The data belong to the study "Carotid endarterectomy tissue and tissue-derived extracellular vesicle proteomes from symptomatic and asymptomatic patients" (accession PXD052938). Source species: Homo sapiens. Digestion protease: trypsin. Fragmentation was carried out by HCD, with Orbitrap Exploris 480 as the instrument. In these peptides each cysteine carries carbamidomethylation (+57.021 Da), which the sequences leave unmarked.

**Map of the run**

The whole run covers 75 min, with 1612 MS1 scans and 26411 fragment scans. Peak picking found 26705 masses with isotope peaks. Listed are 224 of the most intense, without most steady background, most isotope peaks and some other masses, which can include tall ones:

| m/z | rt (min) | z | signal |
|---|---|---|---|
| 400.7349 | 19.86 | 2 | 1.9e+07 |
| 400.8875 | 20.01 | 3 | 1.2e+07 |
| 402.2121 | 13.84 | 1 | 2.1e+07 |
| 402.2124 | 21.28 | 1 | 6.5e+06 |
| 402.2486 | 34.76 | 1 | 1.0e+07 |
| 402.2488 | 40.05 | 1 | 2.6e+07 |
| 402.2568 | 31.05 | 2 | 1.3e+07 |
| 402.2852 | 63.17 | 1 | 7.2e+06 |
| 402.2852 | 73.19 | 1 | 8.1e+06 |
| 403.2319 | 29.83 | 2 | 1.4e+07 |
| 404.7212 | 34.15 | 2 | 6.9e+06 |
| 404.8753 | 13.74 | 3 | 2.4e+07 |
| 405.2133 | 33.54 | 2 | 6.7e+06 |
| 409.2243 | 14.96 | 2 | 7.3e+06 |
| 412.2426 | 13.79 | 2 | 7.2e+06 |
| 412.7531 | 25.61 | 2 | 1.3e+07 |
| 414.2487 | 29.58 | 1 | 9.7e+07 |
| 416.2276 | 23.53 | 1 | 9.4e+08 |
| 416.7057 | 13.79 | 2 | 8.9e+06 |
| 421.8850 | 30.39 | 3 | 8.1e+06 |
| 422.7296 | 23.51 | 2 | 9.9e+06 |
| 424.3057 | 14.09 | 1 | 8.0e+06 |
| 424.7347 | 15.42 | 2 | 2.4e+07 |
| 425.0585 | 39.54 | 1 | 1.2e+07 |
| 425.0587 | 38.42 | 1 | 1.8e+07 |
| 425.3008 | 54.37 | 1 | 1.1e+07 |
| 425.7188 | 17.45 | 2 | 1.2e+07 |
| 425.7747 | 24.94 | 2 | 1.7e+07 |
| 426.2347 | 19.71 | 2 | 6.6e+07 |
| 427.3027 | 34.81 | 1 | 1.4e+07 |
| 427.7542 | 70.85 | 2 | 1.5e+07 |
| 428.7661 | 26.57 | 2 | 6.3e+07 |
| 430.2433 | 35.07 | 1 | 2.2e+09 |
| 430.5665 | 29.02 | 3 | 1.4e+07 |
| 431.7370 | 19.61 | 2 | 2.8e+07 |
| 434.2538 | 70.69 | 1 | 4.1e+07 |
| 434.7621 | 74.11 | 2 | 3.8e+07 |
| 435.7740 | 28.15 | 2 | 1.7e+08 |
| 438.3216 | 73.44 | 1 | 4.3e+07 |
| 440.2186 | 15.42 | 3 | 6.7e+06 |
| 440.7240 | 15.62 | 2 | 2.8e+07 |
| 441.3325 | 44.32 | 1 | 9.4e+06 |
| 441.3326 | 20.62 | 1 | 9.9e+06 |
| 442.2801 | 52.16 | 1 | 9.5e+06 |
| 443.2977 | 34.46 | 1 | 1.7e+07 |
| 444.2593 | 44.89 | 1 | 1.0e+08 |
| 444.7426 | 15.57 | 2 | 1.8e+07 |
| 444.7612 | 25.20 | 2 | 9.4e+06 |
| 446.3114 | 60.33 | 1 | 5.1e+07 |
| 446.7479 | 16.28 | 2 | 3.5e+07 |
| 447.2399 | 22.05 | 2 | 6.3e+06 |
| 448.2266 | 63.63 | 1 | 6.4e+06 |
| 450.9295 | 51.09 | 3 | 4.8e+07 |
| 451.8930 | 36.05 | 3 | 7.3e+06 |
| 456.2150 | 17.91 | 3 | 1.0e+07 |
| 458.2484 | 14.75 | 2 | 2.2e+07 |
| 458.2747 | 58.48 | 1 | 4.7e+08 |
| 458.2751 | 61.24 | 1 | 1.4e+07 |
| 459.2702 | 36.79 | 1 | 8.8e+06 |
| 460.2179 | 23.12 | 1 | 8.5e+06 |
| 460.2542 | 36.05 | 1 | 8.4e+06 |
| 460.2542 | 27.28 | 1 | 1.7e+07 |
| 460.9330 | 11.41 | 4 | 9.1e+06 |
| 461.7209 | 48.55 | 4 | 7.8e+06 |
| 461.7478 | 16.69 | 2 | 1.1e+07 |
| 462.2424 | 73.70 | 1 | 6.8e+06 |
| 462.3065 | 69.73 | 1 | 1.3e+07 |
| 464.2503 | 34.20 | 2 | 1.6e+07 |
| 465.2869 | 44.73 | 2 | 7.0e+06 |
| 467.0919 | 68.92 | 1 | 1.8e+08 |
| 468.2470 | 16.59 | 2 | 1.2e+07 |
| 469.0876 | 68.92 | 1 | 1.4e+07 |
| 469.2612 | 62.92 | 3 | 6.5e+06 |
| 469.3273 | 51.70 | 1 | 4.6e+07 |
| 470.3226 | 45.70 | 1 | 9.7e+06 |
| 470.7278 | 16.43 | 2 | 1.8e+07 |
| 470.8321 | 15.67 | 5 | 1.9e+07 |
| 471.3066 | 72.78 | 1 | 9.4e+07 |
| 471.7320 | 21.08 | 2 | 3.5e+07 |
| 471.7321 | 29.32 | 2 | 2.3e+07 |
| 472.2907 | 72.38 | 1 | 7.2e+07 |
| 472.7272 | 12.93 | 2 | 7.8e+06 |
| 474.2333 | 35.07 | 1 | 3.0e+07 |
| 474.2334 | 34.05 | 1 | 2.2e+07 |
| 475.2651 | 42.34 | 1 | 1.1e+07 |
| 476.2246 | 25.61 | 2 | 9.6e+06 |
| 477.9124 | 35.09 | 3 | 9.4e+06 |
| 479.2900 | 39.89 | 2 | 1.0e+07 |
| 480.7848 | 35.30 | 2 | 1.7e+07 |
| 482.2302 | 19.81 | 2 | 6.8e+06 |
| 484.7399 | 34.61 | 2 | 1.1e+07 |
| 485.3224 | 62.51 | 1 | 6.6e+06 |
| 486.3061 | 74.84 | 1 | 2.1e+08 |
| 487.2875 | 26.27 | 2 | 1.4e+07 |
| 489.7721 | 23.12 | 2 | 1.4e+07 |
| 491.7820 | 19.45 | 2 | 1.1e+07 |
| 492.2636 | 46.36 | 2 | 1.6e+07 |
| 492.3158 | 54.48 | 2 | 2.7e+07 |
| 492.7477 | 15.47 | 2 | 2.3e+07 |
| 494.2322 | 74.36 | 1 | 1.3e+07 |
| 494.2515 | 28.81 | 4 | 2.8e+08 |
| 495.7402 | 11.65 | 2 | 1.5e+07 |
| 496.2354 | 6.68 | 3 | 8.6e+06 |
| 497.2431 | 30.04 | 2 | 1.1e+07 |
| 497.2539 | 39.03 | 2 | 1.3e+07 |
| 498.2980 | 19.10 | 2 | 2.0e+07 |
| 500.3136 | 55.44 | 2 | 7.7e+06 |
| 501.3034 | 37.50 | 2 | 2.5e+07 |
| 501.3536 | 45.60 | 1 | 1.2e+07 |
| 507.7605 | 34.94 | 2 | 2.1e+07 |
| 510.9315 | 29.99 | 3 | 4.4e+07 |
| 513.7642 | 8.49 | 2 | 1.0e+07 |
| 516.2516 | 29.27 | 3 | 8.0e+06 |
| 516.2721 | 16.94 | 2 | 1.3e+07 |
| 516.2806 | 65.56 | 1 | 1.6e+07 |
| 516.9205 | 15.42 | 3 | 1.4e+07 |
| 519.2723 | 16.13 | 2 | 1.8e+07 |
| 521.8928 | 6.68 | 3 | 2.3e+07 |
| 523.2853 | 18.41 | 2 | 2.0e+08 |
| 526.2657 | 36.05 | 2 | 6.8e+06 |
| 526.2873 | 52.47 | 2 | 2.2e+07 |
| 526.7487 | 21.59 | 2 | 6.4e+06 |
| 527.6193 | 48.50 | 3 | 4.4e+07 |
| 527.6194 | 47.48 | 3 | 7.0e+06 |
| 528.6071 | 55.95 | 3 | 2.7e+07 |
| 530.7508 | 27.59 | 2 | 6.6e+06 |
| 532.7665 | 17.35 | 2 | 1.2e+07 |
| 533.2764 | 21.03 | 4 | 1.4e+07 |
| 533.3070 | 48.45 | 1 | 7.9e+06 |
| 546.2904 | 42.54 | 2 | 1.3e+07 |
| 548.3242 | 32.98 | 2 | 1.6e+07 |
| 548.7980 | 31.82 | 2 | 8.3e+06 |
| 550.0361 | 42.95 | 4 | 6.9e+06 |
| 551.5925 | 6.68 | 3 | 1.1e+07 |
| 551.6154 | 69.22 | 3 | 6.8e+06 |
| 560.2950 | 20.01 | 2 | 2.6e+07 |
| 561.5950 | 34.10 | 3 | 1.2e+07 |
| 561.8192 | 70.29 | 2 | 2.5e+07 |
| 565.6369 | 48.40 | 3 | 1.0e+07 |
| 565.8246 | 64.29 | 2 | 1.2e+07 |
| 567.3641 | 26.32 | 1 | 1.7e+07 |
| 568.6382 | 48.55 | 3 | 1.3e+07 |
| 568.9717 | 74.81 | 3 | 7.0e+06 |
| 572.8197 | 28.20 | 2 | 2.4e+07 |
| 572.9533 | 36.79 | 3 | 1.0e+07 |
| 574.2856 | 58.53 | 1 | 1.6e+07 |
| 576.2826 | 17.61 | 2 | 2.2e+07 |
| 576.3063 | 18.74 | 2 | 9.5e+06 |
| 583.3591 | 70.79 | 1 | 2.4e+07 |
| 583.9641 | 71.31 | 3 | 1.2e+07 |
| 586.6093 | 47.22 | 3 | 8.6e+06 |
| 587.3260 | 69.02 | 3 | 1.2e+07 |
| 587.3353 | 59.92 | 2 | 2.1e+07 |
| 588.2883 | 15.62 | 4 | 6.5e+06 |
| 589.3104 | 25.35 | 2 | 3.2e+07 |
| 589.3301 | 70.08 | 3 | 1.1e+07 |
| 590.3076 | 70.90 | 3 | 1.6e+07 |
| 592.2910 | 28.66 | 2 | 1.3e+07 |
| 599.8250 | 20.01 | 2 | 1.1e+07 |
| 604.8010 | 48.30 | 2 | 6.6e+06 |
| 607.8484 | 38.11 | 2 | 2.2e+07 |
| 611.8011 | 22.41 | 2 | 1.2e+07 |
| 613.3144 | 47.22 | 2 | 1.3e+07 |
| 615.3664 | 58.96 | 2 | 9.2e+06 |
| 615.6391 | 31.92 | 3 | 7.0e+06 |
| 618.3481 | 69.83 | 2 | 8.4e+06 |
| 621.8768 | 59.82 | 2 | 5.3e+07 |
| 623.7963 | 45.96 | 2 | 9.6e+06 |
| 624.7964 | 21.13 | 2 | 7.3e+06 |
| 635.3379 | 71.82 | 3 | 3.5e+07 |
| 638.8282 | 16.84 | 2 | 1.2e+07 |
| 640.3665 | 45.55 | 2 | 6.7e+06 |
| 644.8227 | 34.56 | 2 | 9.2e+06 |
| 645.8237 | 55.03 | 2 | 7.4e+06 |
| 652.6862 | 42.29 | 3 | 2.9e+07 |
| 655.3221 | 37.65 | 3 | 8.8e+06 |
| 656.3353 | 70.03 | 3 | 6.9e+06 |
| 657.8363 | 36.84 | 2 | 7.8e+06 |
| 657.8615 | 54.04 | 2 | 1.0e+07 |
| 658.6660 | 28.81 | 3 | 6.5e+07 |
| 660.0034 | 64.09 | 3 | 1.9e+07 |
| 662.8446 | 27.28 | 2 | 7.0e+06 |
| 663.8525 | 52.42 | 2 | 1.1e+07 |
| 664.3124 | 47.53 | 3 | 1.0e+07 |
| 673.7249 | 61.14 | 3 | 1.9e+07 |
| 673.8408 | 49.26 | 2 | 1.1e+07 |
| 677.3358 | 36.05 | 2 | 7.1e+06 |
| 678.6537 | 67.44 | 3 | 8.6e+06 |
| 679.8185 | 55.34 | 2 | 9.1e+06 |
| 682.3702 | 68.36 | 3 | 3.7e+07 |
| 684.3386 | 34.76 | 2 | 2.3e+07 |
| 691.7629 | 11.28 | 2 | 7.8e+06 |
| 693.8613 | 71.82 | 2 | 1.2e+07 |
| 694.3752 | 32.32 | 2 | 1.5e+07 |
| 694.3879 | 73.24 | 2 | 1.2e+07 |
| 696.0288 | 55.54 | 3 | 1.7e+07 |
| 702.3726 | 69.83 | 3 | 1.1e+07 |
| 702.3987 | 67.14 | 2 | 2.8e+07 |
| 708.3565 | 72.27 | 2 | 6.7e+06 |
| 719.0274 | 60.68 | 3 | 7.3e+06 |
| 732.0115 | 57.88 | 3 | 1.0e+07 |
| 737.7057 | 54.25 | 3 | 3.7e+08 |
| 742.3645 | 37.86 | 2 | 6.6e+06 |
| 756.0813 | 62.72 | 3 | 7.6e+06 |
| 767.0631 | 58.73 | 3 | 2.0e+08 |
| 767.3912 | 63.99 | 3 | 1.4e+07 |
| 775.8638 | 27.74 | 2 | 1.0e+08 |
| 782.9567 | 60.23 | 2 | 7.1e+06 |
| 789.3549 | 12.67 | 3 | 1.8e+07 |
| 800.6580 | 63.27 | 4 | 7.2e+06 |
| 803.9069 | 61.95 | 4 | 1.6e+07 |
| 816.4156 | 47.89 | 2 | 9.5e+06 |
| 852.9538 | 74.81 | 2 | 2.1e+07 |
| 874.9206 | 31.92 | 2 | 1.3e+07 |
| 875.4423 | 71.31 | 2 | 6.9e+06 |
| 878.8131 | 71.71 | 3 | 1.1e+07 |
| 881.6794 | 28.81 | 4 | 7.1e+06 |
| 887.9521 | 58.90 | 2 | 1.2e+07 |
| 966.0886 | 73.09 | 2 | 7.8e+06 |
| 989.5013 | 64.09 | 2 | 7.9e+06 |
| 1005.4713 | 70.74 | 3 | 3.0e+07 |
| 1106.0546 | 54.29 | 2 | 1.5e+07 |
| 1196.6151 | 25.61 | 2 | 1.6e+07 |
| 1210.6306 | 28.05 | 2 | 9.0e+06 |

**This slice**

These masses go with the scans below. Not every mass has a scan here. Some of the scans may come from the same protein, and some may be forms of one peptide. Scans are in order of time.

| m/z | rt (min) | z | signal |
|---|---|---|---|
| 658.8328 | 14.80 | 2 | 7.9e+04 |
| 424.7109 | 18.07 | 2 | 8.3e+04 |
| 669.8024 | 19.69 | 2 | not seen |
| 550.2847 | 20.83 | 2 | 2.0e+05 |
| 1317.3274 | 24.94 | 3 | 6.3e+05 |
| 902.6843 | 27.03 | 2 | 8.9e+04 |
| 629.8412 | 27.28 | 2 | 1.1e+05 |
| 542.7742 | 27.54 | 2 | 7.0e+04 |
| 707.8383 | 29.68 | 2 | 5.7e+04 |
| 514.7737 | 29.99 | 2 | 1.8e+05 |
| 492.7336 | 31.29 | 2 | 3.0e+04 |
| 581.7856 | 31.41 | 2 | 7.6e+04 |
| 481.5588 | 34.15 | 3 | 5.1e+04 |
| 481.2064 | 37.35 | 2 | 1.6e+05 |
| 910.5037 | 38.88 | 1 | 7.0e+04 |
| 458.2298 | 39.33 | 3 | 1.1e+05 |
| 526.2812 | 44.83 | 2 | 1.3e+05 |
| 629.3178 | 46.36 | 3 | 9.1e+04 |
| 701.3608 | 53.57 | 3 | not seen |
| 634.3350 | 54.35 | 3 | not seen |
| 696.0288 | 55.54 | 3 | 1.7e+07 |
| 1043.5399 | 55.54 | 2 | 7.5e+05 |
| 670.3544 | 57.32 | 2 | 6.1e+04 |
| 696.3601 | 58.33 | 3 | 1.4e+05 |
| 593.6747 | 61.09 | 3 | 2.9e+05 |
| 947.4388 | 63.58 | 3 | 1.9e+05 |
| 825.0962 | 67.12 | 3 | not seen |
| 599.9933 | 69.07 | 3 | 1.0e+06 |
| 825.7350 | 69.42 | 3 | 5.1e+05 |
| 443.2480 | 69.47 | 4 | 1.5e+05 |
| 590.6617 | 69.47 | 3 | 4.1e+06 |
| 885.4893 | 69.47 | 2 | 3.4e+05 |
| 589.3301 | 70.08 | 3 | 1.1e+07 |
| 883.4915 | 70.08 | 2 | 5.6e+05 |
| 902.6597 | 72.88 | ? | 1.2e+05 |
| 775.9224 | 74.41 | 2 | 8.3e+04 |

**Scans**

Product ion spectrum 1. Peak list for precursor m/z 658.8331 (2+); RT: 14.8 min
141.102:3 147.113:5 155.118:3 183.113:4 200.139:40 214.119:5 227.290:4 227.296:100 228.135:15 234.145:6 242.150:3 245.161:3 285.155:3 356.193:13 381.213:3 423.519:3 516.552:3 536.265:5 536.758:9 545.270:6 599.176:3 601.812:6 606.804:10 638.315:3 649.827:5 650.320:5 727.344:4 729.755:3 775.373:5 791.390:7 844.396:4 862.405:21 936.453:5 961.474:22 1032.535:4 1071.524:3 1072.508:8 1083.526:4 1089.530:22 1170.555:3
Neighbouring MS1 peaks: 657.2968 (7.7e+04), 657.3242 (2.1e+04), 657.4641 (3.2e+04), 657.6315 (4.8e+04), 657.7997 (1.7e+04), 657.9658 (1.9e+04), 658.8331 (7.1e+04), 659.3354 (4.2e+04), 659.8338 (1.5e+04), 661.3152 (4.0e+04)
Ranking:
#1 NIQVSHQEFSK (0.99)
Protein: Programmed cell death 6-interacting protein (PDCD6IP, Q8WUM4)
Annotated peaks:
200.139 a2
1089.530 y9
961.474 y8
862.405 y7
228.135 b2
356.193 b3
536.758 y9-NH3²⁺
1072.508 y9-NH3
234.145 y2
601.812 y10²⁺
545.270 y9²⁺
147.113 y1
650.320 p-NH3²⁺
536.265 y9-H2O²⁺
649.827 p-H2O²⁺
775.373 y6
936.453 b8
844.396 y7-H2O
1083.526 b9
1170.555 b10
638.315 y5
1071.524 y9-H2O
381.213 y3
242.150 int. IQ

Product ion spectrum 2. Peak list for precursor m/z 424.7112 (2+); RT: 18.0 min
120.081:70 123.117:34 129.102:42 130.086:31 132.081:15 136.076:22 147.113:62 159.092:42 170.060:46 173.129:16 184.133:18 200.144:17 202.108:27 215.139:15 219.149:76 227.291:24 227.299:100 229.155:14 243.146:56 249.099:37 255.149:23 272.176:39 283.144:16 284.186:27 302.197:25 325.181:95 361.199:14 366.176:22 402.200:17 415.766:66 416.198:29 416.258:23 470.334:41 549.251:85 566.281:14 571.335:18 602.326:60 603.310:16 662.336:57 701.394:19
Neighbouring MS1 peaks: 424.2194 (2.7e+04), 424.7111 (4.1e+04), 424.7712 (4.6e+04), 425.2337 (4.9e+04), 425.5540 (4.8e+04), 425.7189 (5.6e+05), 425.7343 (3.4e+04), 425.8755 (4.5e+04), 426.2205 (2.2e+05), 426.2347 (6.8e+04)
Ranking:
#1 WLGESEK (0.95)
Protein: Vacuolar protein sorting-associated protein 4B (VPS4B, O75351) (or a close relative)
Annotated peaks:
549.251 y5
147.113 y1
662.336 y6
129.102 y1-H2O
159.092 W immonium
272.176 a2
130.086 y1-NH3
416.198 p-NH3²⁺

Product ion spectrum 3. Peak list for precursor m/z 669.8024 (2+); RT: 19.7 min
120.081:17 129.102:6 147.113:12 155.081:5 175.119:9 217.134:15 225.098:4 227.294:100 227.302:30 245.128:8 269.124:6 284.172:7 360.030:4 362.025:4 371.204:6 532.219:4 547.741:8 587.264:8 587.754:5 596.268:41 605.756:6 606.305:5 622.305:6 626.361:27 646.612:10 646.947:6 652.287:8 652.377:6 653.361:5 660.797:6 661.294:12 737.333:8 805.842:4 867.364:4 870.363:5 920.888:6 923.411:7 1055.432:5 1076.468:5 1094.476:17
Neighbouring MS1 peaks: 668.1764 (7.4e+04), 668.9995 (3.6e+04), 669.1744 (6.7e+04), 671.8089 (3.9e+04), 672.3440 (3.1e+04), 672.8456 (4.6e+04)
Ranking:
#1 FPGNWDNHSHK (0.99)
Protein: Lactadherin (MFGE8, Q08431)
Annotated peaks:
596.268 y10²⁺
1094.476 y9
120.081 F immonium
217.134 a2
147.113 y1
661.294 p-NH3²⁺
547.741 y9²⁺
587.264 y10-H2O²⁺
245.128 b2
737.333 y6
923.411 y7
284.172 y2
269.124 int. PGN
660.797 p-H2O²⁺
371.204 y3
622.305 y5
129.102 y1-H2O
1076.468 y9-H2O
155.081 int. PG
1055.432 b9
225.098 int. HS

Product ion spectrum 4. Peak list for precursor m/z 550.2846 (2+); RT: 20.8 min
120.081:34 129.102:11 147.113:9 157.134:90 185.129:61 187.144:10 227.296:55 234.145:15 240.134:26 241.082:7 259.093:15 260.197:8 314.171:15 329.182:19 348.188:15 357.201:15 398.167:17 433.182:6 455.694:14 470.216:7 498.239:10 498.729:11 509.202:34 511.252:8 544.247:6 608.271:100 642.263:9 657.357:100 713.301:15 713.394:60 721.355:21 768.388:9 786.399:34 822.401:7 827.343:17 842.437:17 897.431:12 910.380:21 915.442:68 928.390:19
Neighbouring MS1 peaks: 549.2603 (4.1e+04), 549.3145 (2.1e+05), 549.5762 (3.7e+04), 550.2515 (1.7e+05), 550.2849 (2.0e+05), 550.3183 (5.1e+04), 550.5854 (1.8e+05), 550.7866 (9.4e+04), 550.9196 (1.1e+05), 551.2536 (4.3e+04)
Ranking:
#1 ALEEPANDIK (0.99)
Protein: Endothelial cell-selective adhesion molecule (ESAM, Q96AP7)
Annotated peaks:
657.357 y6
157.134 a2
915.442 y8
185.129 b2
786.399 y7
329.182 y6²⁺
398.167 int. PAND
314.171 b3
259.093 int. EE
897.431 y8-H2O
129.102 y1-H2O
147.113 y1
768.388 y7-H2O
511.252 int. PANDI
260.197 y2
241.082 int. EE-H2O

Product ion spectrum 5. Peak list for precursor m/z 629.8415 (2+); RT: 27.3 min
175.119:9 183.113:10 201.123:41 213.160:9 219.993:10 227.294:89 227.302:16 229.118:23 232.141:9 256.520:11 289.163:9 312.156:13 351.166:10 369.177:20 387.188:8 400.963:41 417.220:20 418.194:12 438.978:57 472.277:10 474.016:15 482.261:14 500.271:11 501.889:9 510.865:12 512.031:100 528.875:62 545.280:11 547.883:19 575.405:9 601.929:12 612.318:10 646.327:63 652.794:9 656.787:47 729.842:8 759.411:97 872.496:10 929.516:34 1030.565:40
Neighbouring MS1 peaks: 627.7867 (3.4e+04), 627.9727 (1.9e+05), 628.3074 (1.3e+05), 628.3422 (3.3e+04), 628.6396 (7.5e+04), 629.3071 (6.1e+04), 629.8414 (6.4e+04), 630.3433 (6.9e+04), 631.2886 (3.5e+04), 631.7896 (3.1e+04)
Ranking:
#1 EVTGIITQGARN (0.99)
Protein: Lactadherin (MFGE8, Q08431)
Annotated peaks:
759.411 y7
646.327 y6
201.123 a2
1030.565 y10
929.516 y9
229.118 b2
369.177 b4-H2O
417.220 y4
482.261 b5-H2O
312.156 b3-H2O
545.280 y5
500.271 b5
472.277 a5
872.496 y8
289.163 y2
387.188 b4

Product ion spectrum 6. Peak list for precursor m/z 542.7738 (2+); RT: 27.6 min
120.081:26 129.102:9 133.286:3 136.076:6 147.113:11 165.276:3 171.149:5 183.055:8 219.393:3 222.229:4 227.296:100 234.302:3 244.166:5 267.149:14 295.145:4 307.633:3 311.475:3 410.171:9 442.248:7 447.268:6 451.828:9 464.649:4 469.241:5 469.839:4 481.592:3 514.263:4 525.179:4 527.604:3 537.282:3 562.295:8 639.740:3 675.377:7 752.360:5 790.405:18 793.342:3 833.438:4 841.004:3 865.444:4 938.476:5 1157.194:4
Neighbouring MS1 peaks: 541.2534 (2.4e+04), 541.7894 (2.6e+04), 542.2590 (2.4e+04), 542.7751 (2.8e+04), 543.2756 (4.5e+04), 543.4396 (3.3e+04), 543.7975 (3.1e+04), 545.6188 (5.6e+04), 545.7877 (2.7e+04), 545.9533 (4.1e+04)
Ranking:
#1 FFDIDSGRK (0.99)
Protein: Plasma membrane calcium-transporting ATPase 4 (ATP2B4, P23634)
Annotated peaks:
120.081 F immonium
790.405 y7
267.149 a2
147.113 y1
129.102 y1-H2O
410.171 b3
562.295 y5
675.377 y6
447.268 y4
469.241 y8²⁺
295.145 b2

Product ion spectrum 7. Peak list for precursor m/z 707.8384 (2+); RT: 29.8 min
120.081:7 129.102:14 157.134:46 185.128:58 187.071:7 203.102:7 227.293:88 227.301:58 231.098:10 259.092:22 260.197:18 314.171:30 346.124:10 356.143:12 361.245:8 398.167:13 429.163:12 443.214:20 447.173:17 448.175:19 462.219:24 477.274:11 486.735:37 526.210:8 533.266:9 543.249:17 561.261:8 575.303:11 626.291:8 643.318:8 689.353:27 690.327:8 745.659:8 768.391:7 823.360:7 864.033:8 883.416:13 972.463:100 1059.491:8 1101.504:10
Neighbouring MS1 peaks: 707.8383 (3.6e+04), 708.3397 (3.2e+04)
Compared with scan 4, this peptide measures about 315.11 Da heavier. The peaks in common include scan 4's b2 and b3. Shifted by that mass, divided by the ion's charge: that scan's y1 to 462.219 (y4 here), y2 to 575.303 (y5 here), y6 to 972.463 (y9 here), y6²⁺ to 486.735 (y9²⁺ here), y7 to 1101.504 (y10 here).
Ranking:
#1 ALEEPANDIKEDA (0.99)
Protein: Endothelial cell-selective adhesion molecule (ESAM, Q96AP7)
Annotated peaks:
972.463 y9
185.128 b2
157.134 a2
486.735 y9²⁺
314.171 b3
462.219 y4
259.092 int. EE
443.214 b4
398.167 int. PAND
356.143 int. EEP
575.303 y5
231.098 int. EE-CO
1101.504 y10
690.327 y6
187.071 y2-H2O

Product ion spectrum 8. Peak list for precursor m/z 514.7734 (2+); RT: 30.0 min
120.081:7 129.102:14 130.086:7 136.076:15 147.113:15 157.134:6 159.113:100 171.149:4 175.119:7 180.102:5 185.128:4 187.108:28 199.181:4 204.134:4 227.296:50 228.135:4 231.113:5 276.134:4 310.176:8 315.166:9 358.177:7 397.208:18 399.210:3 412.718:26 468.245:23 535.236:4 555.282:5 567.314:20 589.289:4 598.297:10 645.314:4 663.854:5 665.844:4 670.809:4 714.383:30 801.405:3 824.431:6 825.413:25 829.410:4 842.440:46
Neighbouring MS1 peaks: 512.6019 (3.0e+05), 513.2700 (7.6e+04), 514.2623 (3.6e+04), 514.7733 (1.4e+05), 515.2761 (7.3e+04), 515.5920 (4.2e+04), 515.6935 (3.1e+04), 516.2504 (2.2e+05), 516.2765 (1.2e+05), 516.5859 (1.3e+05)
Ranking:
#1 SVQFVASYK (0.99)
Protein: Lactadherin (MFGE8, Q08431)
Annotated peaks:
159.113 a2
842.440 y7
714.383 y6
187.108 b2
412.718 y7-H2O²⁺
825.413 y7-NH3
468.245 y4
567.314 y5
397.208 y3
147.113 y1
136.076 Y immonium
129.102 y1-H2O
315.166 b3
310.176 y2
120.081 F immonium
130.086 y1-NH3
824.431 y7-H2O
276.134 int. QF
228.135 int. VQ

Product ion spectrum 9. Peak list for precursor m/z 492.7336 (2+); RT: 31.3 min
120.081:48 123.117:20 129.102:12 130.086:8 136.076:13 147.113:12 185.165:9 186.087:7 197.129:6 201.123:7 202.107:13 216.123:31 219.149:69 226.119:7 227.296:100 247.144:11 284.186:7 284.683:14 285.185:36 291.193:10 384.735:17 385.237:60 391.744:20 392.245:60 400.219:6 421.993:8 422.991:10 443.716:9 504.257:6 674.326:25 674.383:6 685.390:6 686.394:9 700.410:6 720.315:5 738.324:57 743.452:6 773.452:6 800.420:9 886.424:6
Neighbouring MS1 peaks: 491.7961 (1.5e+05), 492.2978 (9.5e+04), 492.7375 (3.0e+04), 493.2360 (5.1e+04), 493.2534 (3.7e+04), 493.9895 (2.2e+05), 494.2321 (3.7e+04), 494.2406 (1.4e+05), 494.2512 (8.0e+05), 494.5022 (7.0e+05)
Ranking:
#1 FVSM(+15.99)GYHK (0.45)
Protein: Hyaluronan and proteoglycan link protein 1 (HAPLN1, P10915), if the peptide is right
Annotated peaks:
219.149 a2
738.324 y6
120.081 F immonium
674.326 y6-CH4SO
136.076 Y immonium
147.113 y1
129.102 y1-H2O
247.144 b2
130.086 y1-NH3
504.257 y4
720.315 y6-H2O

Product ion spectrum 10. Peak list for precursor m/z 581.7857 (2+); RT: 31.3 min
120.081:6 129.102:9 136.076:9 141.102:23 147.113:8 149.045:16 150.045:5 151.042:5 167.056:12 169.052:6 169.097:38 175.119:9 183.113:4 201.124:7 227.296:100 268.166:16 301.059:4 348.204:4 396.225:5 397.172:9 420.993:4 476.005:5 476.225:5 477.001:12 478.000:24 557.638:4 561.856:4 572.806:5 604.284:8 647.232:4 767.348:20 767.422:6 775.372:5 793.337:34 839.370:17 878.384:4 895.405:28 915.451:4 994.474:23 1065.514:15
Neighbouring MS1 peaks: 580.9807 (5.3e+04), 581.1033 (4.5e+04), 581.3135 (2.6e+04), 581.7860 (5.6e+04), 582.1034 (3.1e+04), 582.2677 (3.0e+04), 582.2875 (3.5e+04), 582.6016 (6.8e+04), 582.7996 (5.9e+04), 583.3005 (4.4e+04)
Ranking:
#1 PAVQYQWDR (0.99)
Protein: Endothelial cell-selective adhesion molecule (ESAM, Q96AP7)
Annotated peaks:
169.097 b2
895.405 y6
994.474 y7
141.102 a2
767.348 y5
268.166 b3
1065.514 y8
136.076 Y immonium
175.119 y1
604.284 y4
476.225 y3
396.225 b4
878.384 y6-NH3

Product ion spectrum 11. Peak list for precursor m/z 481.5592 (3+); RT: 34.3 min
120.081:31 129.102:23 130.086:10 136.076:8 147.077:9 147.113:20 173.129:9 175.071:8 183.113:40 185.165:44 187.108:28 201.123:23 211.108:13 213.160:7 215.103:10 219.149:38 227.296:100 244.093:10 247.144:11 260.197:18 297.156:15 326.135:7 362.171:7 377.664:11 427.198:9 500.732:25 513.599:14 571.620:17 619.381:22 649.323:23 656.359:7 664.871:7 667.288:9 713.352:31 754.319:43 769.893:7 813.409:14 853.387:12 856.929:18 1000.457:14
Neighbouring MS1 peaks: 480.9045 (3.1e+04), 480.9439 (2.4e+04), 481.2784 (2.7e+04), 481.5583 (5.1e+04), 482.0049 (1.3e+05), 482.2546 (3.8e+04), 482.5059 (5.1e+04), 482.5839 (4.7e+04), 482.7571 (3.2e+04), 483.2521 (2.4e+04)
Ranking:
#1 EVDVFVSM(+31.99)GYHK (0.40)
Protein: Hyaluronan and proteoglycan link protein 1 (HAPLN1, P10915), if the peptide is right
Annotated peaks:
754.319 y6
120.081 F immonium
500.732 y8²⁺
201.123 a2
129.102 y1-H2O
147.113 y1
1000.457 y8
211.108 b2-H2O
853.387 y7
377.664 y6²⁺
130.086 y1-NH3
427.198 y7²⁺
667.288 y5
136.076 Y immonium
326.135 b3-H2O
362.171 int. DVF

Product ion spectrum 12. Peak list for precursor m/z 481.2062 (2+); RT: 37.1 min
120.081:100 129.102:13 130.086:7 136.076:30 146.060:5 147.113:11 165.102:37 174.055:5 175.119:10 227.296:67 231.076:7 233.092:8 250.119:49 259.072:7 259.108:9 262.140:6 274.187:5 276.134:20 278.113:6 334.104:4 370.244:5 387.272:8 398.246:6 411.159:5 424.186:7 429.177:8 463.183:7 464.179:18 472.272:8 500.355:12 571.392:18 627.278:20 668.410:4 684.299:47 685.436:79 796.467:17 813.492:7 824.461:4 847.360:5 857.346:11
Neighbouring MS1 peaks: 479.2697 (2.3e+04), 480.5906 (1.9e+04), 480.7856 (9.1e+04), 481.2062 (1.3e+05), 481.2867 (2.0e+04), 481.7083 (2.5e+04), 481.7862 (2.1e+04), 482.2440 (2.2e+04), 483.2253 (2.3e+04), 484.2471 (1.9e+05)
Ranking:
#1 NYGFW(+31.99)DK (0.90)
Protein: Hyaluronan and proteoglycan link protein 1 (HAPLN1, P10915)
Annotated peaks:
120.081 F immonium
250.119 a2
684.299 y5
136.076 Y immonium
627.278 y4
129.102 y1-H2O
147.113 y1
463.183 y3-NH3
130.086 y1-NH3
424.186 y6²⁺
262.140 y2
278.113 b2
847.360 y6
334.104 int. W(+31.99)D

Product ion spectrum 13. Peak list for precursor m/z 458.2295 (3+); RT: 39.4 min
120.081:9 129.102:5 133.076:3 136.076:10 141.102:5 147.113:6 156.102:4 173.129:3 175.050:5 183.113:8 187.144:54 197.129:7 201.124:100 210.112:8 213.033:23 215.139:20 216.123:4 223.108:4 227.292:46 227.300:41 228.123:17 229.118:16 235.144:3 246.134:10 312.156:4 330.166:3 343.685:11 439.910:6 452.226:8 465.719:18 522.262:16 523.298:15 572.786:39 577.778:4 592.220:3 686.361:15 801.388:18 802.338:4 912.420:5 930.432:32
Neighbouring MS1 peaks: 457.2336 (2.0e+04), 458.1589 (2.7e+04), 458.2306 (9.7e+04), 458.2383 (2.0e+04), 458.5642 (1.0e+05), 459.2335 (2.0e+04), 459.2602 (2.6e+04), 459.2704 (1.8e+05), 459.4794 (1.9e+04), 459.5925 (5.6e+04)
Ranking:
#1 DLTLEDYGRYK (0.99)
Protein: Hyaluronan and proteoglycan link protein 1 (HAPLN1, P10915)
Annotated peaks:
201.124 a2
187.144 int. LT-CO
572.786 y9²⁺
930.432 y7
215.139 int. LT
465.719 y7²⁺
801.388 y6
522.262 y8²⁺
229.118 b2
523.298 y4
686.361 y5
343.685 y5²⁺
136.076 Y immonium
452.226 p-H2O³⁺
197.129 int. LT-H2O
147.113 y1
129.102 y1-H2O
912.420 y7-H2O
312.156 b3-H2O
330.166 b3

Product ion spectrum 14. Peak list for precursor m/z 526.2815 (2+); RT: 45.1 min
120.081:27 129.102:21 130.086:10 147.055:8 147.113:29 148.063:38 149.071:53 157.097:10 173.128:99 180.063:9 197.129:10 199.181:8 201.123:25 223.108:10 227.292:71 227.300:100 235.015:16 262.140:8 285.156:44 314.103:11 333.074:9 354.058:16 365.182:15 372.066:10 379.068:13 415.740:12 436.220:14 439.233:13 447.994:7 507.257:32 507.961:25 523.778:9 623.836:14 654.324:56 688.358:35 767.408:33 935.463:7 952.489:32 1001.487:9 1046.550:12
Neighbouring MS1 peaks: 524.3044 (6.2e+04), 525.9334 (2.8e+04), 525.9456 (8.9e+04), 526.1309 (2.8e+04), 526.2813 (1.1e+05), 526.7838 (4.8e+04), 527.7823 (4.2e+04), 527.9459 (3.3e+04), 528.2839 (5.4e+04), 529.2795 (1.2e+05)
Ranking:
#1 VGQIFAAW(+31.99)K (0.90)
Protein: Hyaluronan and proteoglycan link protein 1 (HAPLN1, P10915) (or a close relative)
Annotated peaks:
654.324 y5
285.156 b3
767.408 y6
952.489 y8
507.257 y4
147.113 y1
120.081 F immonium
129.102 a2
365.182 y2
436.220 y3
157.097 b2
130.086 y1-NH3
935.463 y8-NH3

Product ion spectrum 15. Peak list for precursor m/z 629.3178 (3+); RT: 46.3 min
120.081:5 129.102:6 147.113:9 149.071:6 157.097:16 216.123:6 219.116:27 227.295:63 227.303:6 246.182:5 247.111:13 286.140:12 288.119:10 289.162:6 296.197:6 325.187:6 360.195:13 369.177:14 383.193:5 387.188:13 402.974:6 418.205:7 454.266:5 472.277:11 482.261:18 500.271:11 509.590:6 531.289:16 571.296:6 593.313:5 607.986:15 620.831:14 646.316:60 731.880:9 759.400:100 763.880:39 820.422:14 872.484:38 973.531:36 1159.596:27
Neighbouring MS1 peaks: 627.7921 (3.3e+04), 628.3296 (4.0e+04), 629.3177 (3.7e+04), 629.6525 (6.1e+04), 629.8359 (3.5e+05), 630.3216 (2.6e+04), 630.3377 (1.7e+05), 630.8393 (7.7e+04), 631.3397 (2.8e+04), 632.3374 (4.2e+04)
Ranking:
#1 M(+15.99)VLPNLLEHETM(+15.99)AEVK (0.90)
Protein: Secreted frizzled-related protein 1 (SFRP1, Q8N474)
Annotated peaks:
763.880 y13²⁺
219.116 a2
607.986 p-CH4SO³⁺
820.422 y14²⁺
247.111 b2
360.195 b3
731.880 y13-CH4SO²⁺
147.113 y1
571.296 b5
129.102 y1-H2O
296.197 b3-CH4SO
509.590 y13³⁺
246.182 y2

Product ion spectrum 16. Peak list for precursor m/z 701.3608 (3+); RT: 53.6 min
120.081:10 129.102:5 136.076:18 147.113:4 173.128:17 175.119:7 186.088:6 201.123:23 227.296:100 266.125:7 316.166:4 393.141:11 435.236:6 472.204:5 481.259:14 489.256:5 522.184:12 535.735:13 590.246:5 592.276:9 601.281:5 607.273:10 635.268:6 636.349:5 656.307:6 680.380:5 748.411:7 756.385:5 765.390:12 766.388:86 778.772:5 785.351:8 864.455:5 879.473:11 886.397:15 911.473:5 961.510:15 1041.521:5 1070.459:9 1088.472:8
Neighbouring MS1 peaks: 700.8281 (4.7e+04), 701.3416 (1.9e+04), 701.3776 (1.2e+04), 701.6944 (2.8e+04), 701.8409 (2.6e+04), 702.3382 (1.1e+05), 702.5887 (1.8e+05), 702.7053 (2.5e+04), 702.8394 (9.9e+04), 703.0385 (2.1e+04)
Ranking: unassigned

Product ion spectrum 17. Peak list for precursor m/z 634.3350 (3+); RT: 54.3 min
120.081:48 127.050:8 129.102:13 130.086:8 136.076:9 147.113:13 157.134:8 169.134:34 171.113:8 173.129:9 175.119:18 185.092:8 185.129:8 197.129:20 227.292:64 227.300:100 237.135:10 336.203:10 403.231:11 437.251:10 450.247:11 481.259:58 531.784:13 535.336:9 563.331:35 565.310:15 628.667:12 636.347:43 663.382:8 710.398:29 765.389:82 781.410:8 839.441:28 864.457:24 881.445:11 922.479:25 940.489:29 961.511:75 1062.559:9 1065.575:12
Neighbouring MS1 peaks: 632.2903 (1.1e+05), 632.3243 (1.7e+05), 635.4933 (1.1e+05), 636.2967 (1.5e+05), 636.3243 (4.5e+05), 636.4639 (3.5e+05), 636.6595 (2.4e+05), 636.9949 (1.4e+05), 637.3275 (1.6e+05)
Ranking:
#1 VHVNLFETPVEAQYVR (0.99)
Protein: Lactadherin (MFGE8, Q08431)
Annotated peaks:
765.389 y6
961.511 y8
481.259 y8²⁺
120.081 F immonium
636.347 y5
563.331 b5
169.134 int. PV-CO
940.489 b8
710.398 b6
839.441 b7
922.479 b8-H2O
864.457 y7
197.129 int. PV
175.119 y1
565.310 y4
531.784 y9²⁺
450.247 b4
336.203 b3
237.135 b2
437.251 y3
535.336 a5
1062.559 y9
136.076 Y immonium

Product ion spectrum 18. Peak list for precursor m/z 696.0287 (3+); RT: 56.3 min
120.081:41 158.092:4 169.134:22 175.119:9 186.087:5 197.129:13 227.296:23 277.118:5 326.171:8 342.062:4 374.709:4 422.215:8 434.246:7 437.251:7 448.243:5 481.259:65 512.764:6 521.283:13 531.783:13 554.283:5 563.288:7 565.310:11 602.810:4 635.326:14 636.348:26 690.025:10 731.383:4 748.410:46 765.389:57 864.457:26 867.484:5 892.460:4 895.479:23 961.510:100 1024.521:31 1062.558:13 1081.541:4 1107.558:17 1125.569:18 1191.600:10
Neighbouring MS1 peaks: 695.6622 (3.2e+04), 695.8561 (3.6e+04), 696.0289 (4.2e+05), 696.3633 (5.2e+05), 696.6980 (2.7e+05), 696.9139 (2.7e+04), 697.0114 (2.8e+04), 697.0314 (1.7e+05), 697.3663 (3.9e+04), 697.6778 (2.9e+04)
Relative to scan 17, the neutral mass is about 185.08 Da heavier. The peaks in common include that scan's y4, y5, y6, y7, y8, y8²⁺, y9 and y9²⁺. Shifted by that mass: that scan's b2 to 422.215 (b4 here), b3 to 521.283 (b5 here), b4 to 635.326 (b6 here), b5 to 748.410 (b7 here), b6 to 895.479 (b8 here).
Ranking:
#1 NAVHVNLFETPVEAQYVR (0.99)
Protein: Lactadherin (MFGE8, Q08431)
Annotated peaks:
961.510 y8
481.259 y8²⁺
765.389 y6
748.410 b7
120.081 F immonium
1024.521 b9
636.348 y5
864.457 y7
895.479 b8
169.134 int. PV-CO
1125.569 b10
1107.558 b10-H2O
635.326 b6
197.129 int. PV
531.783 y9²⁺
1062.558 y9
521.283 b5
565.310 y4
1191.600 y10
690.025 p-H2O³⁺
175.119 y1
422.215 b4
326.171 int. PVE
563.288 b10²⁺
437.251 y3
512.764 b9²⁺
186.087 b2
554.283 b10-H2O²⁺
277.118 int. FE
448.243 b8²⁺
867.484 a8
602.810 b11-H2O²⁺
158.092 a2
892.460 y15-H2O²⁺
731.383 b7-NH3
374.709 b7²⁺

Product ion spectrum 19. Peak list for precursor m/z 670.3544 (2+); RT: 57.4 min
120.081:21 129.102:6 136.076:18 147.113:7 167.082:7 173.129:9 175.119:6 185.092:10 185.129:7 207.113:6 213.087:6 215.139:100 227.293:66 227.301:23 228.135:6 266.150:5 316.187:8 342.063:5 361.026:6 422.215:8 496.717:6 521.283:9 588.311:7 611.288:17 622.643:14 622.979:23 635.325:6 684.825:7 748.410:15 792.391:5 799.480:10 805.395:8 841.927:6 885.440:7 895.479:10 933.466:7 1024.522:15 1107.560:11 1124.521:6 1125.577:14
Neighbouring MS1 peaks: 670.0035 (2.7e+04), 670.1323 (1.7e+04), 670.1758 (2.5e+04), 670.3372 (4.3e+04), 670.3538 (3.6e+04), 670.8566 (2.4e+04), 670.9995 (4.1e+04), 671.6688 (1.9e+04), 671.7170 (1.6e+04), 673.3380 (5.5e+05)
Against scan 18, the neutral mass is about 746.37 Da lighter. Recurring here: that scan's b4, b5, b6, b7, b8, b9 and b10. Moved by the same mass: scan 18's y8 to 215.139 (y2 here), y9 to 316.187 (y3 here).
Ranking:
#1 NAVHVNLFETPV (0.99)
Protein: Lactadherin (MFGE8, Q08431)
Annotated peaks:
215.139 y2
120.081 F immonium
1024.522 b9
748.410 b7
1125.577 b10
1107.560 b10-H2O
895.479 b8
521.283 b5
316.187 y3
422.215 b4
635.325 b6
228.135 int. NL

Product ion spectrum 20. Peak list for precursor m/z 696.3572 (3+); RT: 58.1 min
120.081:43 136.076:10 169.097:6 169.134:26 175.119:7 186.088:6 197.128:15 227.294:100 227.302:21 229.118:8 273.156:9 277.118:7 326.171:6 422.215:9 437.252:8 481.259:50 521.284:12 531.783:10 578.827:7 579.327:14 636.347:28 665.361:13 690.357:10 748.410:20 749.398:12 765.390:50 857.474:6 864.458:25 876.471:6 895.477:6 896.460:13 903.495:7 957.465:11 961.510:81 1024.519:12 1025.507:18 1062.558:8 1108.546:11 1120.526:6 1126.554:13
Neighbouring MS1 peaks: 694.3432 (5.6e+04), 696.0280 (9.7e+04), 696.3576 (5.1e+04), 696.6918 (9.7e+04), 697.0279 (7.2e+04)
Compared with scan 18, the neutral mass is about 0.99 Da heavier. Shared peaks include that scan's y3, y5, y6, y7, y8, y8²⁺, y9 and y9²⁺. Moved by the same mass: scan 18's b7 to 749.398, b8 to 896.460, b9 to 1025.507, b10 to 1126.554.
Ranking:
#1 NAVHVN(+0.98)LFETPVEAQYVR (0.85)
Protein: Lactadherin (MFGE8, Q08431)
Annotated peaks:
961.510 y8
765.390 y6
481.259 y8²⁺
120.081 F immonium
636.347 y5
169.134 int. PV-CO
864.458 y7
1025.507 b9
197.128 int. PV
896.460 b8
1126.554 b10
521.284 b5
749.398 b7
1108.546 b10-H2O
690.357 p-H2O³⁺
531.783 y9²⁺
136.076 Y immonium
422.215 b4
229.118 int. N(+0.98)L
437.252 y3
1062.558 y9
277.118 int. FE
175.119 y1
186.088 b2
326.171 int. PVE

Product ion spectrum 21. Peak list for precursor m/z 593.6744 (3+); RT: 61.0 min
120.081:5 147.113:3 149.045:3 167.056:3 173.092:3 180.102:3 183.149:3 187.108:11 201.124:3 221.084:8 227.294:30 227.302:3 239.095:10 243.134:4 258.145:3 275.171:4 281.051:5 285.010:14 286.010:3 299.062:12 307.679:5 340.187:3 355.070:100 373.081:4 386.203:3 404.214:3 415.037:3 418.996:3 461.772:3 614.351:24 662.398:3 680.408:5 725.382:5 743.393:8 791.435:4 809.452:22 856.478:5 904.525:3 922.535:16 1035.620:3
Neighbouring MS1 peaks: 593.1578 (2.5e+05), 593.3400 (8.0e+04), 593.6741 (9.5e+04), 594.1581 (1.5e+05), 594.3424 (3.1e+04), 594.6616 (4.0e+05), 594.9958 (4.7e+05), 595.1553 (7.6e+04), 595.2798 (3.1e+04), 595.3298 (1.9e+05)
Ranking: no peptide assigned
Several fragments fit a peptide of similar m/z: EIRPALELLEPIEQK [z=3] - y1 147.113, b2 243.134, y2 275.171, y3 404.214, y5 614.351, b6 680.408, y6 743.393, b7 809.452, y7 856.478, b8 922.535, b9 1035.620

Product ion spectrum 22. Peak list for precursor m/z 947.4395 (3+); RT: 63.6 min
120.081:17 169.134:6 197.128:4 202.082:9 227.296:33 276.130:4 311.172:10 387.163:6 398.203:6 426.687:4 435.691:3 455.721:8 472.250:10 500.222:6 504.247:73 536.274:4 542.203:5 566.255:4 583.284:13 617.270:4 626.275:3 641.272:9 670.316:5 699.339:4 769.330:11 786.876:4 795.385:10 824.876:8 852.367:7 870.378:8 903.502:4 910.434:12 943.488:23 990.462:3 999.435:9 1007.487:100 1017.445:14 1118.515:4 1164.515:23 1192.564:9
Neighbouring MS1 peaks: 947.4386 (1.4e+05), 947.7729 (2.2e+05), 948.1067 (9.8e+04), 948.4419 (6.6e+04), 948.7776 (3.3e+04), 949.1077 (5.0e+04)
Ranking:
#1 (+42.01)-M(+15.99)NHTVQTFFSPVNSGQPPNYEM(+15.99)LK (0.99)
Protein: Interferon-induced transmembrane protein 3 (IFITM3, Q01628) (or a close relative)
Annotated peaks:
1007.487 y8
504.247 y8²⁺
1164.515 b9
943.488 y8-CH4SO
120.081 F immonium
1017.445 b8
583.284 int. PVNSGQ
910.434 y7
769.330 b6
311.172 int. PVN
795.385 y14²⁺
472.250 y8-CH4SO²⁺
999.435 b8-H2O
641.272 b5
1192.564 y10
202.082 int. NS
870.378 b7
455.721 y7²⁺
824.876 b14²⁺
852.367 b7-H2O
387.163 int. NSGQ
500.222 b8-H2O²⁺
169.134 int. PV-CO
398.203 int. SPVN
542.203 b4
786.876 y14-NH3²⁺
426.687 b7-H2O²⁺
617.270 b10-H2O²⁺
699.339 y5
1118.515 y9-NH3
536.274 y4
197.128 int. PV
435.691 b7²⁺
990.462 y8-NH3
626.275 b10²⁺

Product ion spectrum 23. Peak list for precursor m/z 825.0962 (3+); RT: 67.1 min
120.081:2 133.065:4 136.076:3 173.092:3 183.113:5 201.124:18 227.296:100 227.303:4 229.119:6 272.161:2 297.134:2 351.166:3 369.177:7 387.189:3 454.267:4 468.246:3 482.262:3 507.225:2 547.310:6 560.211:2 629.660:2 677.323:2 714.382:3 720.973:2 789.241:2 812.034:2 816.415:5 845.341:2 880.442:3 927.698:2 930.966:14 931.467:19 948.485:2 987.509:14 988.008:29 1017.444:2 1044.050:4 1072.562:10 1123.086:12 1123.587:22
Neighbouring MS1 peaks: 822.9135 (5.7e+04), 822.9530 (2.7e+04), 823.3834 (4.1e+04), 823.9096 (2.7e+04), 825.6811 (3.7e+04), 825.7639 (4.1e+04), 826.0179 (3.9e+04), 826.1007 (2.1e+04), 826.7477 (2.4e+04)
Ranking:
#1 EVTGIITQGARN(+0.98)FGSVQFVASYK (0.60)
#2 EVTGIITQGARNFGSVQ(+0.98)FVASYK (0.20)
Positional isomers that this scan does not fully resolve.
Protein: Lactadherin (MFGE8, Q08431), if the peptide is right
Annotated peaks (first sequence):
988.008 y18²⁺ M+1
1123.587 y21²⁺ M+1
931.467 y17²⁺ M+1
201.124 a2
987.509 y18²⁺
930.966 y17²⁺
1123.086 y21²⁺
1072.562 y20²⁺
369.177 b4-H2O
229.119 b2
1044.050 y19²⁺
387.189 b4
136.076 Y immonium
714.382 y6
482.262 b5-H2O
468.246 y4
272.161 int. TGI
120.081 F immonium

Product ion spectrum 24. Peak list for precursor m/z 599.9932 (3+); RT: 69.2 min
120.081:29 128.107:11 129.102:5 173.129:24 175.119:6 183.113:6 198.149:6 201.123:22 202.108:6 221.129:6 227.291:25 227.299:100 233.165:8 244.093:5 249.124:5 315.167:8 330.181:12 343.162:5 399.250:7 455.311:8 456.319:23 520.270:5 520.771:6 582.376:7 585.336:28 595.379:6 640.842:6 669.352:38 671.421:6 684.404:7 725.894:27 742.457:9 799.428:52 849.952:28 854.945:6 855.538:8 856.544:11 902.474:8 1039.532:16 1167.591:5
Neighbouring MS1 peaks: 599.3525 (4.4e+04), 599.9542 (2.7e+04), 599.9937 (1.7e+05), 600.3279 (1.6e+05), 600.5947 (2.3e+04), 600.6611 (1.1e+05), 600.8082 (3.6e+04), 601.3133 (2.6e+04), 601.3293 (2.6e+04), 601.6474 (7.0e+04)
Ranking:
#1 VTFLGLQHW(+31.99)VPELAR (0.90)
Protein: Lactadherin (MFGE8, Q08431)
Annotated peaks:
799.428 y13²⁺
669.352 y11²⁺
120.081 F immonium
585.336 y5
849.952 y14²⁺
725.894 y12²⁺
173.129 a2
201.123 b2
1039.532 y8
330.181 b3-H2O
902.474 y7
684.404 y6
221.129 int. TF-CO
183.113 b2-H2O
175.119 y1
640.842 y10²⁺
520.771 y8²⁺ M+1
1167.591 y9
249.124 int. TF
520.270 y8²⁺

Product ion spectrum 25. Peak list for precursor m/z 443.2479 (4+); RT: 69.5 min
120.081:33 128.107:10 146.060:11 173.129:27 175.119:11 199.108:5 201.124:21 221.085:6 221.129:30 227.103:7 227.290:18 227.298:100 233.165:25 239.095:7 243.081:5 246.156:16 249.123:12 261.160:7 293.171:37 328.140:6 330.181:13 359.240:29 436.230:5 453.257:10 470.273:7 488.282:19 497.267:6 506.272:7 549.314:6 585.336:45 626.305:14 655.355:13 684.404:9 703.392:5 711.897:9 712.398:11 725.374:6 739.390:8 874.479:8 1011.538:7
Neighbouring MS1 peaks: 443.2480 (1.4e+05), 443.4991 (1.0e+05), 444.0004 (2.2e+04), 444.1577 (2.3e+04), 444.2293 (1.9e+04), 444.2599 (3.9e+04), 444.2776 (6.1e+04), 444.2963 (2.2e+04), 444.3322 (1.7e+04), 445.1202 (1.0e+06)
Relative to scan 24, the neutral mass is about 28.00 Da lighter. The peaks in common include scan 24's b2, y1, y5 and y6. Moved by the same mass, divided by the ion's charge: scan 24's y7 to 874.479, y8 to 1011.538, y8²⁺ to 506.272, y11²⁺ to 655.355, y12²⁺ to 711.897.
Ranking:
#1 VTFLGLQHW(+3.99)VPELAR (0.90)
Protein: Lactadherin (MFGE8, Q08431)
Annotated peaks:
585.336 y5
293.171 y5²⁺
120.081 F immonium
221.129 int. TF-CO
359.240 y3
173.129 a2
233.165 int. FL-CO
201.124 b2
488.282 y4
246.156 y2
655.355 y11²⁺
330.181 b3-H2O
249.123 int. TF
175.119 y1
712.398 y12²⁺ M+1
684.404 y6
711.897 y12²⁺
874.479 y7
261.160 int. FL
506.272 y8²⁺
227.103 int. PE
1011.538 y8
470.273 y4-H2O
497.267 y8-H2O²⁺
328.140 int. HW(+3.99)
436.230 int. GLQH
199.108 int. PE-CO

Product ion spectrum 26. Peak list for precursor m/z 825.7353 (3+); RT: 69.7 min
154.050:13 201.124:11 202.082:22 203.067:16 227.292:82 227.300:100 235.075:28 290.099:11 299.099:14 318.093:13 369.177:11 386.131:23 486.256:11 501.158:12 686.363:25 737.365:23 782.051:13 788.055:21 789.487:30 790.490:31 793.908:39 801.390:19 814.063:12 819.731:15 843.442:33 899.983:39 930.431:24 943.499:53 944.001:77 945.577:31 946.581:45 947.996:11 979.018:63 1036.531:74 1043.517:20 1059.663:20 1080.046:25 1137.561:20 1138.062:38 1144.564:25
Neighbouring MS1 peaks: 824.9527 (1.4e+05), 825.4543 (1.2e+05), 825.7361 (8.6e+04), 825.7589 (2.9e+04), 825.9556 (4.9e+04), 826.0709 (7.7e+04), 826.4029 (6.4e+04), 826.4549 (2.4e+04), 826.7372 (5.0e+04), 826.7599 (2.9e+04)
Compared with scan 13, the neutral mass is about 1102.52 Da heavier. Shared peaks include scan 13's y5, y6 and y7.
Ranking:
#1 GGSDSDASLVITDLTLEDYGRYK (0.99)
Protein: Hyaluronan and proteoglycan link protein 1 (HAPLN1, P10915)
Annotated peaks:
944.001 y16²⁺ M+1
1036.531 y18²⁺
979.018 y17²⁺
943.499 y16²⁺
899.983 y15²⁺
793.908 y13²⁺
1138.062 y20²⁺ M+1
843.442 y14²⁺
686.363 y5
1144.564 y9
1080.046 y19²⁺
930.431 y7
386.131 b5-H2O
737.365 y12²⁺
202.082 b3
1137.561 y20²⁺
1043.517 y8
801.390 y6
203.067 int. SD
819.731 p-H2O³⁺
299.099 b4-H2O
318.093 int. DSD
501.158 b6-H2O
201.124 int. SL
290.099 int. SDS

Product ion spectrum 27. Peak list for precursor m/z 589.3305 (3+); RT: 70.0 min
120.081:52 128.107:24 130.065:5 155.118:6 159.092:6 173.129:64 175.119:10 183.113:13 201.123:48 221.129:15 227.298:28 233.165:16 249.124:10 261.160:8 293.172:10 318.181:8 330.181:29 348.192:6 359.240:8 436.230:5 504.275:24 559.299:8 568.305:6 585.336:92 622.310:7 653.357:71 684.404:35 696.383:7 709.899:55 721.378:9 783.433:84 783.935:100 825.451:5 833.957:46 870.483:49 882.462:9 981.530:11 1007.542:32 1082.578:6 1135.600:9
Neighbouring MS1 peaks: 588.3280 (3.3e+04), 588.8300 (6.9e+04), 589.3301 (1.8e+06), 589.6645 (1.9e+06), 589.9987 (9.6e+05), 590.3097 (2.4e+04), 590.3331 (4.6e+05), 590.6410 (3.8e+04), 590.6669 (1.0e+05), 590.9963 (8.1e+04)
Compared with scan 25, this peptide measures about 3.99 Da lighter. Shared peaks include scan 25's b2, y1, y3, y5, y5²⁺ and y6. Moved by the same mass, divided by the ion's charge: scan 25's y7 to 870.483, y8 to 1007.542, y8²⁺ to 504.275, y11²⁺ to 653.357, y12²⁺ to 709.899.
Ranking:
#1 VTFLGLQHWVPELAR (0.99)
Protein: Lactadherin (MFGE8, Q08431)
Annotated peaks:
783.935 y13²⁺ M+1
585.336 y5
783.433 y13²⁺
653.357 y11²⁺
173.129 a2
709.899 y12²⁺
120.081 F immonium
870.483 y7
201.123 b2
833.957 y14²⁺
684.404 y6
1007.542 y8
330.181 b3-H2O
504.275 y8²⁺
233.165 int. FL-CO
221.129 int. TF-CO
183.113 b2-H2O
175.119 y1
293.172 y5²⁺
249.124 int. TF
1135.600 y9
359.240 y3
559.299 y9-H2O²⁺
261.160 int. FL
318.181 int. FLG
568.305 y9²⁺
1082.578 b9
159.092 W immonium
348.192 b3
436.230 int. GLQH
825.451 y14-NH3²⁺

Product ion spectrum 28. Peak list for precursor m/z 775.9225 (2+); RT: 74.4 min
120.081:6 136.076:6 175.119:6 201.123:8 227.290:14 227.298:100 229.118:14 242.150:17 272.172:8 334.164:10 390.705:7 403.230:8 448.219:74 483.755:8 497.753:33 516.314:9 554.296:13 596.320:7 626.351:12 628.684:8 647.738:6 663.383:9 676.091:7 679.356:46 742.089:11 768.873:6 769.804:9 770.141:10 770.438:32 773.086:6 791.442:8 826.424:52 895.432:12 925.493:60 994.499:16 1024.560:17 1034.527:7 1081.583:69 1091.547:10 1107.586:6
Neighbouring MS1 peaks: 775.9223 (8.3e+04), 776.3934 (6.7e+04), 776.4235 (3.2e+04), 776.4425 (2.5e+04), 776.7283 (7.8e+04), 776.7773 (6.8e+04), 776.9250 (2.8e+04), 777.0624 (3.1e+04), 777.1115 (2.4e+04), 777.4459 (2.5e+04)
Ranking:
#1 LDLQGVVFPYFPR (0.99)
Protein: Hyaluronan and proteoglycan link protein 1 (HAPLN1, P10915)
Annotated peaks:
1081.583 y9
925.493 y7
826.424 y6
679.356 y5
1024.560 y8
229.118 b2
626.351 b6
201.123 a2
272.172 y2
136.076 Y immonium
175.119 y1
120.081 F immonium

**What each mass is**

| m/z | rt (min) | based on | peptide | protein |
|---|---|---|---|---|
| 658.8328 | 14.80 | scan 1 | NIQVSHQEFSK | PDCD6IP |
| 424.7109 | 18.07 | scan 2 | WLGESEK | VPS4B (or a close relative) |
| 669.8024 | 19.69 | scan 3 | FPGNWDNHSHK | MFGE8 |
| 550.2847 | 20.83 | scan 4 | ALEEPANDIK | ESAM |
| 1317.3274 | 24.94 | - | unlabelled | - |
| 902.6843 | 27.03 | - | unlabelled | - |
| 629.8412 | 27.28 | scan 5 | EVTGIITQGARN | MFGE8 |
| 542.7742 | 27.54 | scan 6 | FFDIDSGRK | ATP2B4 |
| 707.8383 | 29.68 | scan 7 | ALEEPANDIKEDA | ESAM |
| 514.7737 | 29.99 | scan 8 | SVQFVASYK | MFGE8 |
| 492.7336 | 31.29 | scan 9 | FVSM(+15.99)GYHK (only a guess) | HAPLN1, if the peptide is right |
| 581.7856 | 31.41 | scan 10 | PAVQYQWDR | ESAM |
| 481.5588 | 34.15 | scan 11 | EVDVFVSM(+31.99)GYHK (only a guess) | HAPLN1, if the peptide is right |
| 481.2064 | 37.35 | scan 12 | NYGFW(+31.99)DK | HAPLN1 |
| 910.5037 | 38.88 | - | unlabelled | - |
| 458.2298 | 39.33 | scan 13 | DLTLEDYGRYK | HAPLN1 |
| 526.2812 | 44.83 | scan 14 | VGQIFAAW(+31.99)K | HAPLN1 (or a close relative) |
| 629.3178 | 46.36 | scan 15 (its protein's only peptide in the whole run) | M(+15.99)VLPNLLEHETM(+15.99)AEVK | SFRP1 (rests on one peptide) |
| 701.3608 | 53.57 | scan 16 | unlabelled | - |
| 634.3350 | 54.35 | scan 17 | VHVNLFETPVEAQYVR | MFGE8 |
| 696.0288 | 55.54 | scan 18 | NAVHVNLFETPVEAQYVR | MFGE8 |
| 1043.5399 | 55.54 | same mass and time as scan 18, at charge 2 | NAVHVNLFETPVEAQYVR | MFGE8 |
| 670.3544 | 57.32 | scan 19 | NAVHVNLFETPV | MFGE8 |
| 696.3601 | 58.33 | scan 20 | NAVHVN(+0.98)LFETPVEAQYVR | MFGE8 |
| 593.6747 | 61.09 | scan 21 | unlabelled | - |
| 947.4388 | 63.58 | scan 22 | (+42.01)-M(+15.99)NHTVQTFFSPVNSGQPPNYEM(+15.99)LK | IFITM3 (or a close relative) |
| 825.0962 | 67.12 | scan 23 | EVTGIITQGARN(+0.98)FGSVQFVASYK (uncertain) | MFGE8, if the peptide is right |
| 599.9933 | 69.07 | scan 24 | VTFLGLQHW(+31.99)VPELAR | MFGE8 |
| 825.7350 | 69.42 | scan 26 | GGSDSDASLVITDLTLEDYGRYK | HAPLN1 |
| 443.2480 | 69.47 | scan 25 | VTFLGLQHW(+3.99)VPELAR | MFGE8 |
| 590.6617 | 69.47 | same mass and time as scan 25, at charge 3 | VTFLGLQHW(+3.99)VPELAR | MFGE8 |
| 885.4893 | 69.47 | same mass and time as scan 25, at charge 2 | VTFLGLQHW(+3.99)VPELAR | MFGE8 |
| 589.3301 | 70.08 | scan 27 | VTFLGLQHWVPELAR | MFGE8 |
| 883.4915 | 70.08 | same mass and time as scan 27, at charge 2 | VTFLGLQHWVPELAR | MFGE8 |
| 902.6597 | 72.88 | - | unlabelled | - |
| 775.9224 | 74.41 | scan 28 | LDLQGVVFPYFPR | HAPLN1 |

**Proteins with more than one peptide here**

- Scans 3, 5, 8, 17, 18, 19, 20, 24, 25 and 27: 7 peptides of Lactadherin (MFGE8, Q08431). These scans cover residues 93-107, 189-206, 298-309, 312-320 and 344-354 of its 387 residues. Scan 23 may belong here too.
- Scans 4, 7 and 10: 3 peptides of Endothelial cell-selective adhesion molecule (ESAM, Q96AP7). These scans cover residues 181-189 and 277-289 of its 390 residues.
- Scans 12, 13, 14, 26 and 28: 5 peptides of Hyaluronan and proteoglycan link protein 1 (HAPLN1, P10915). These scans cover residues 116-138, 154-166, 237-243 and 289-297 of its 354 residues. 1 of the peptides could also come from a close relative. Scans 9 and 11 may belong here too.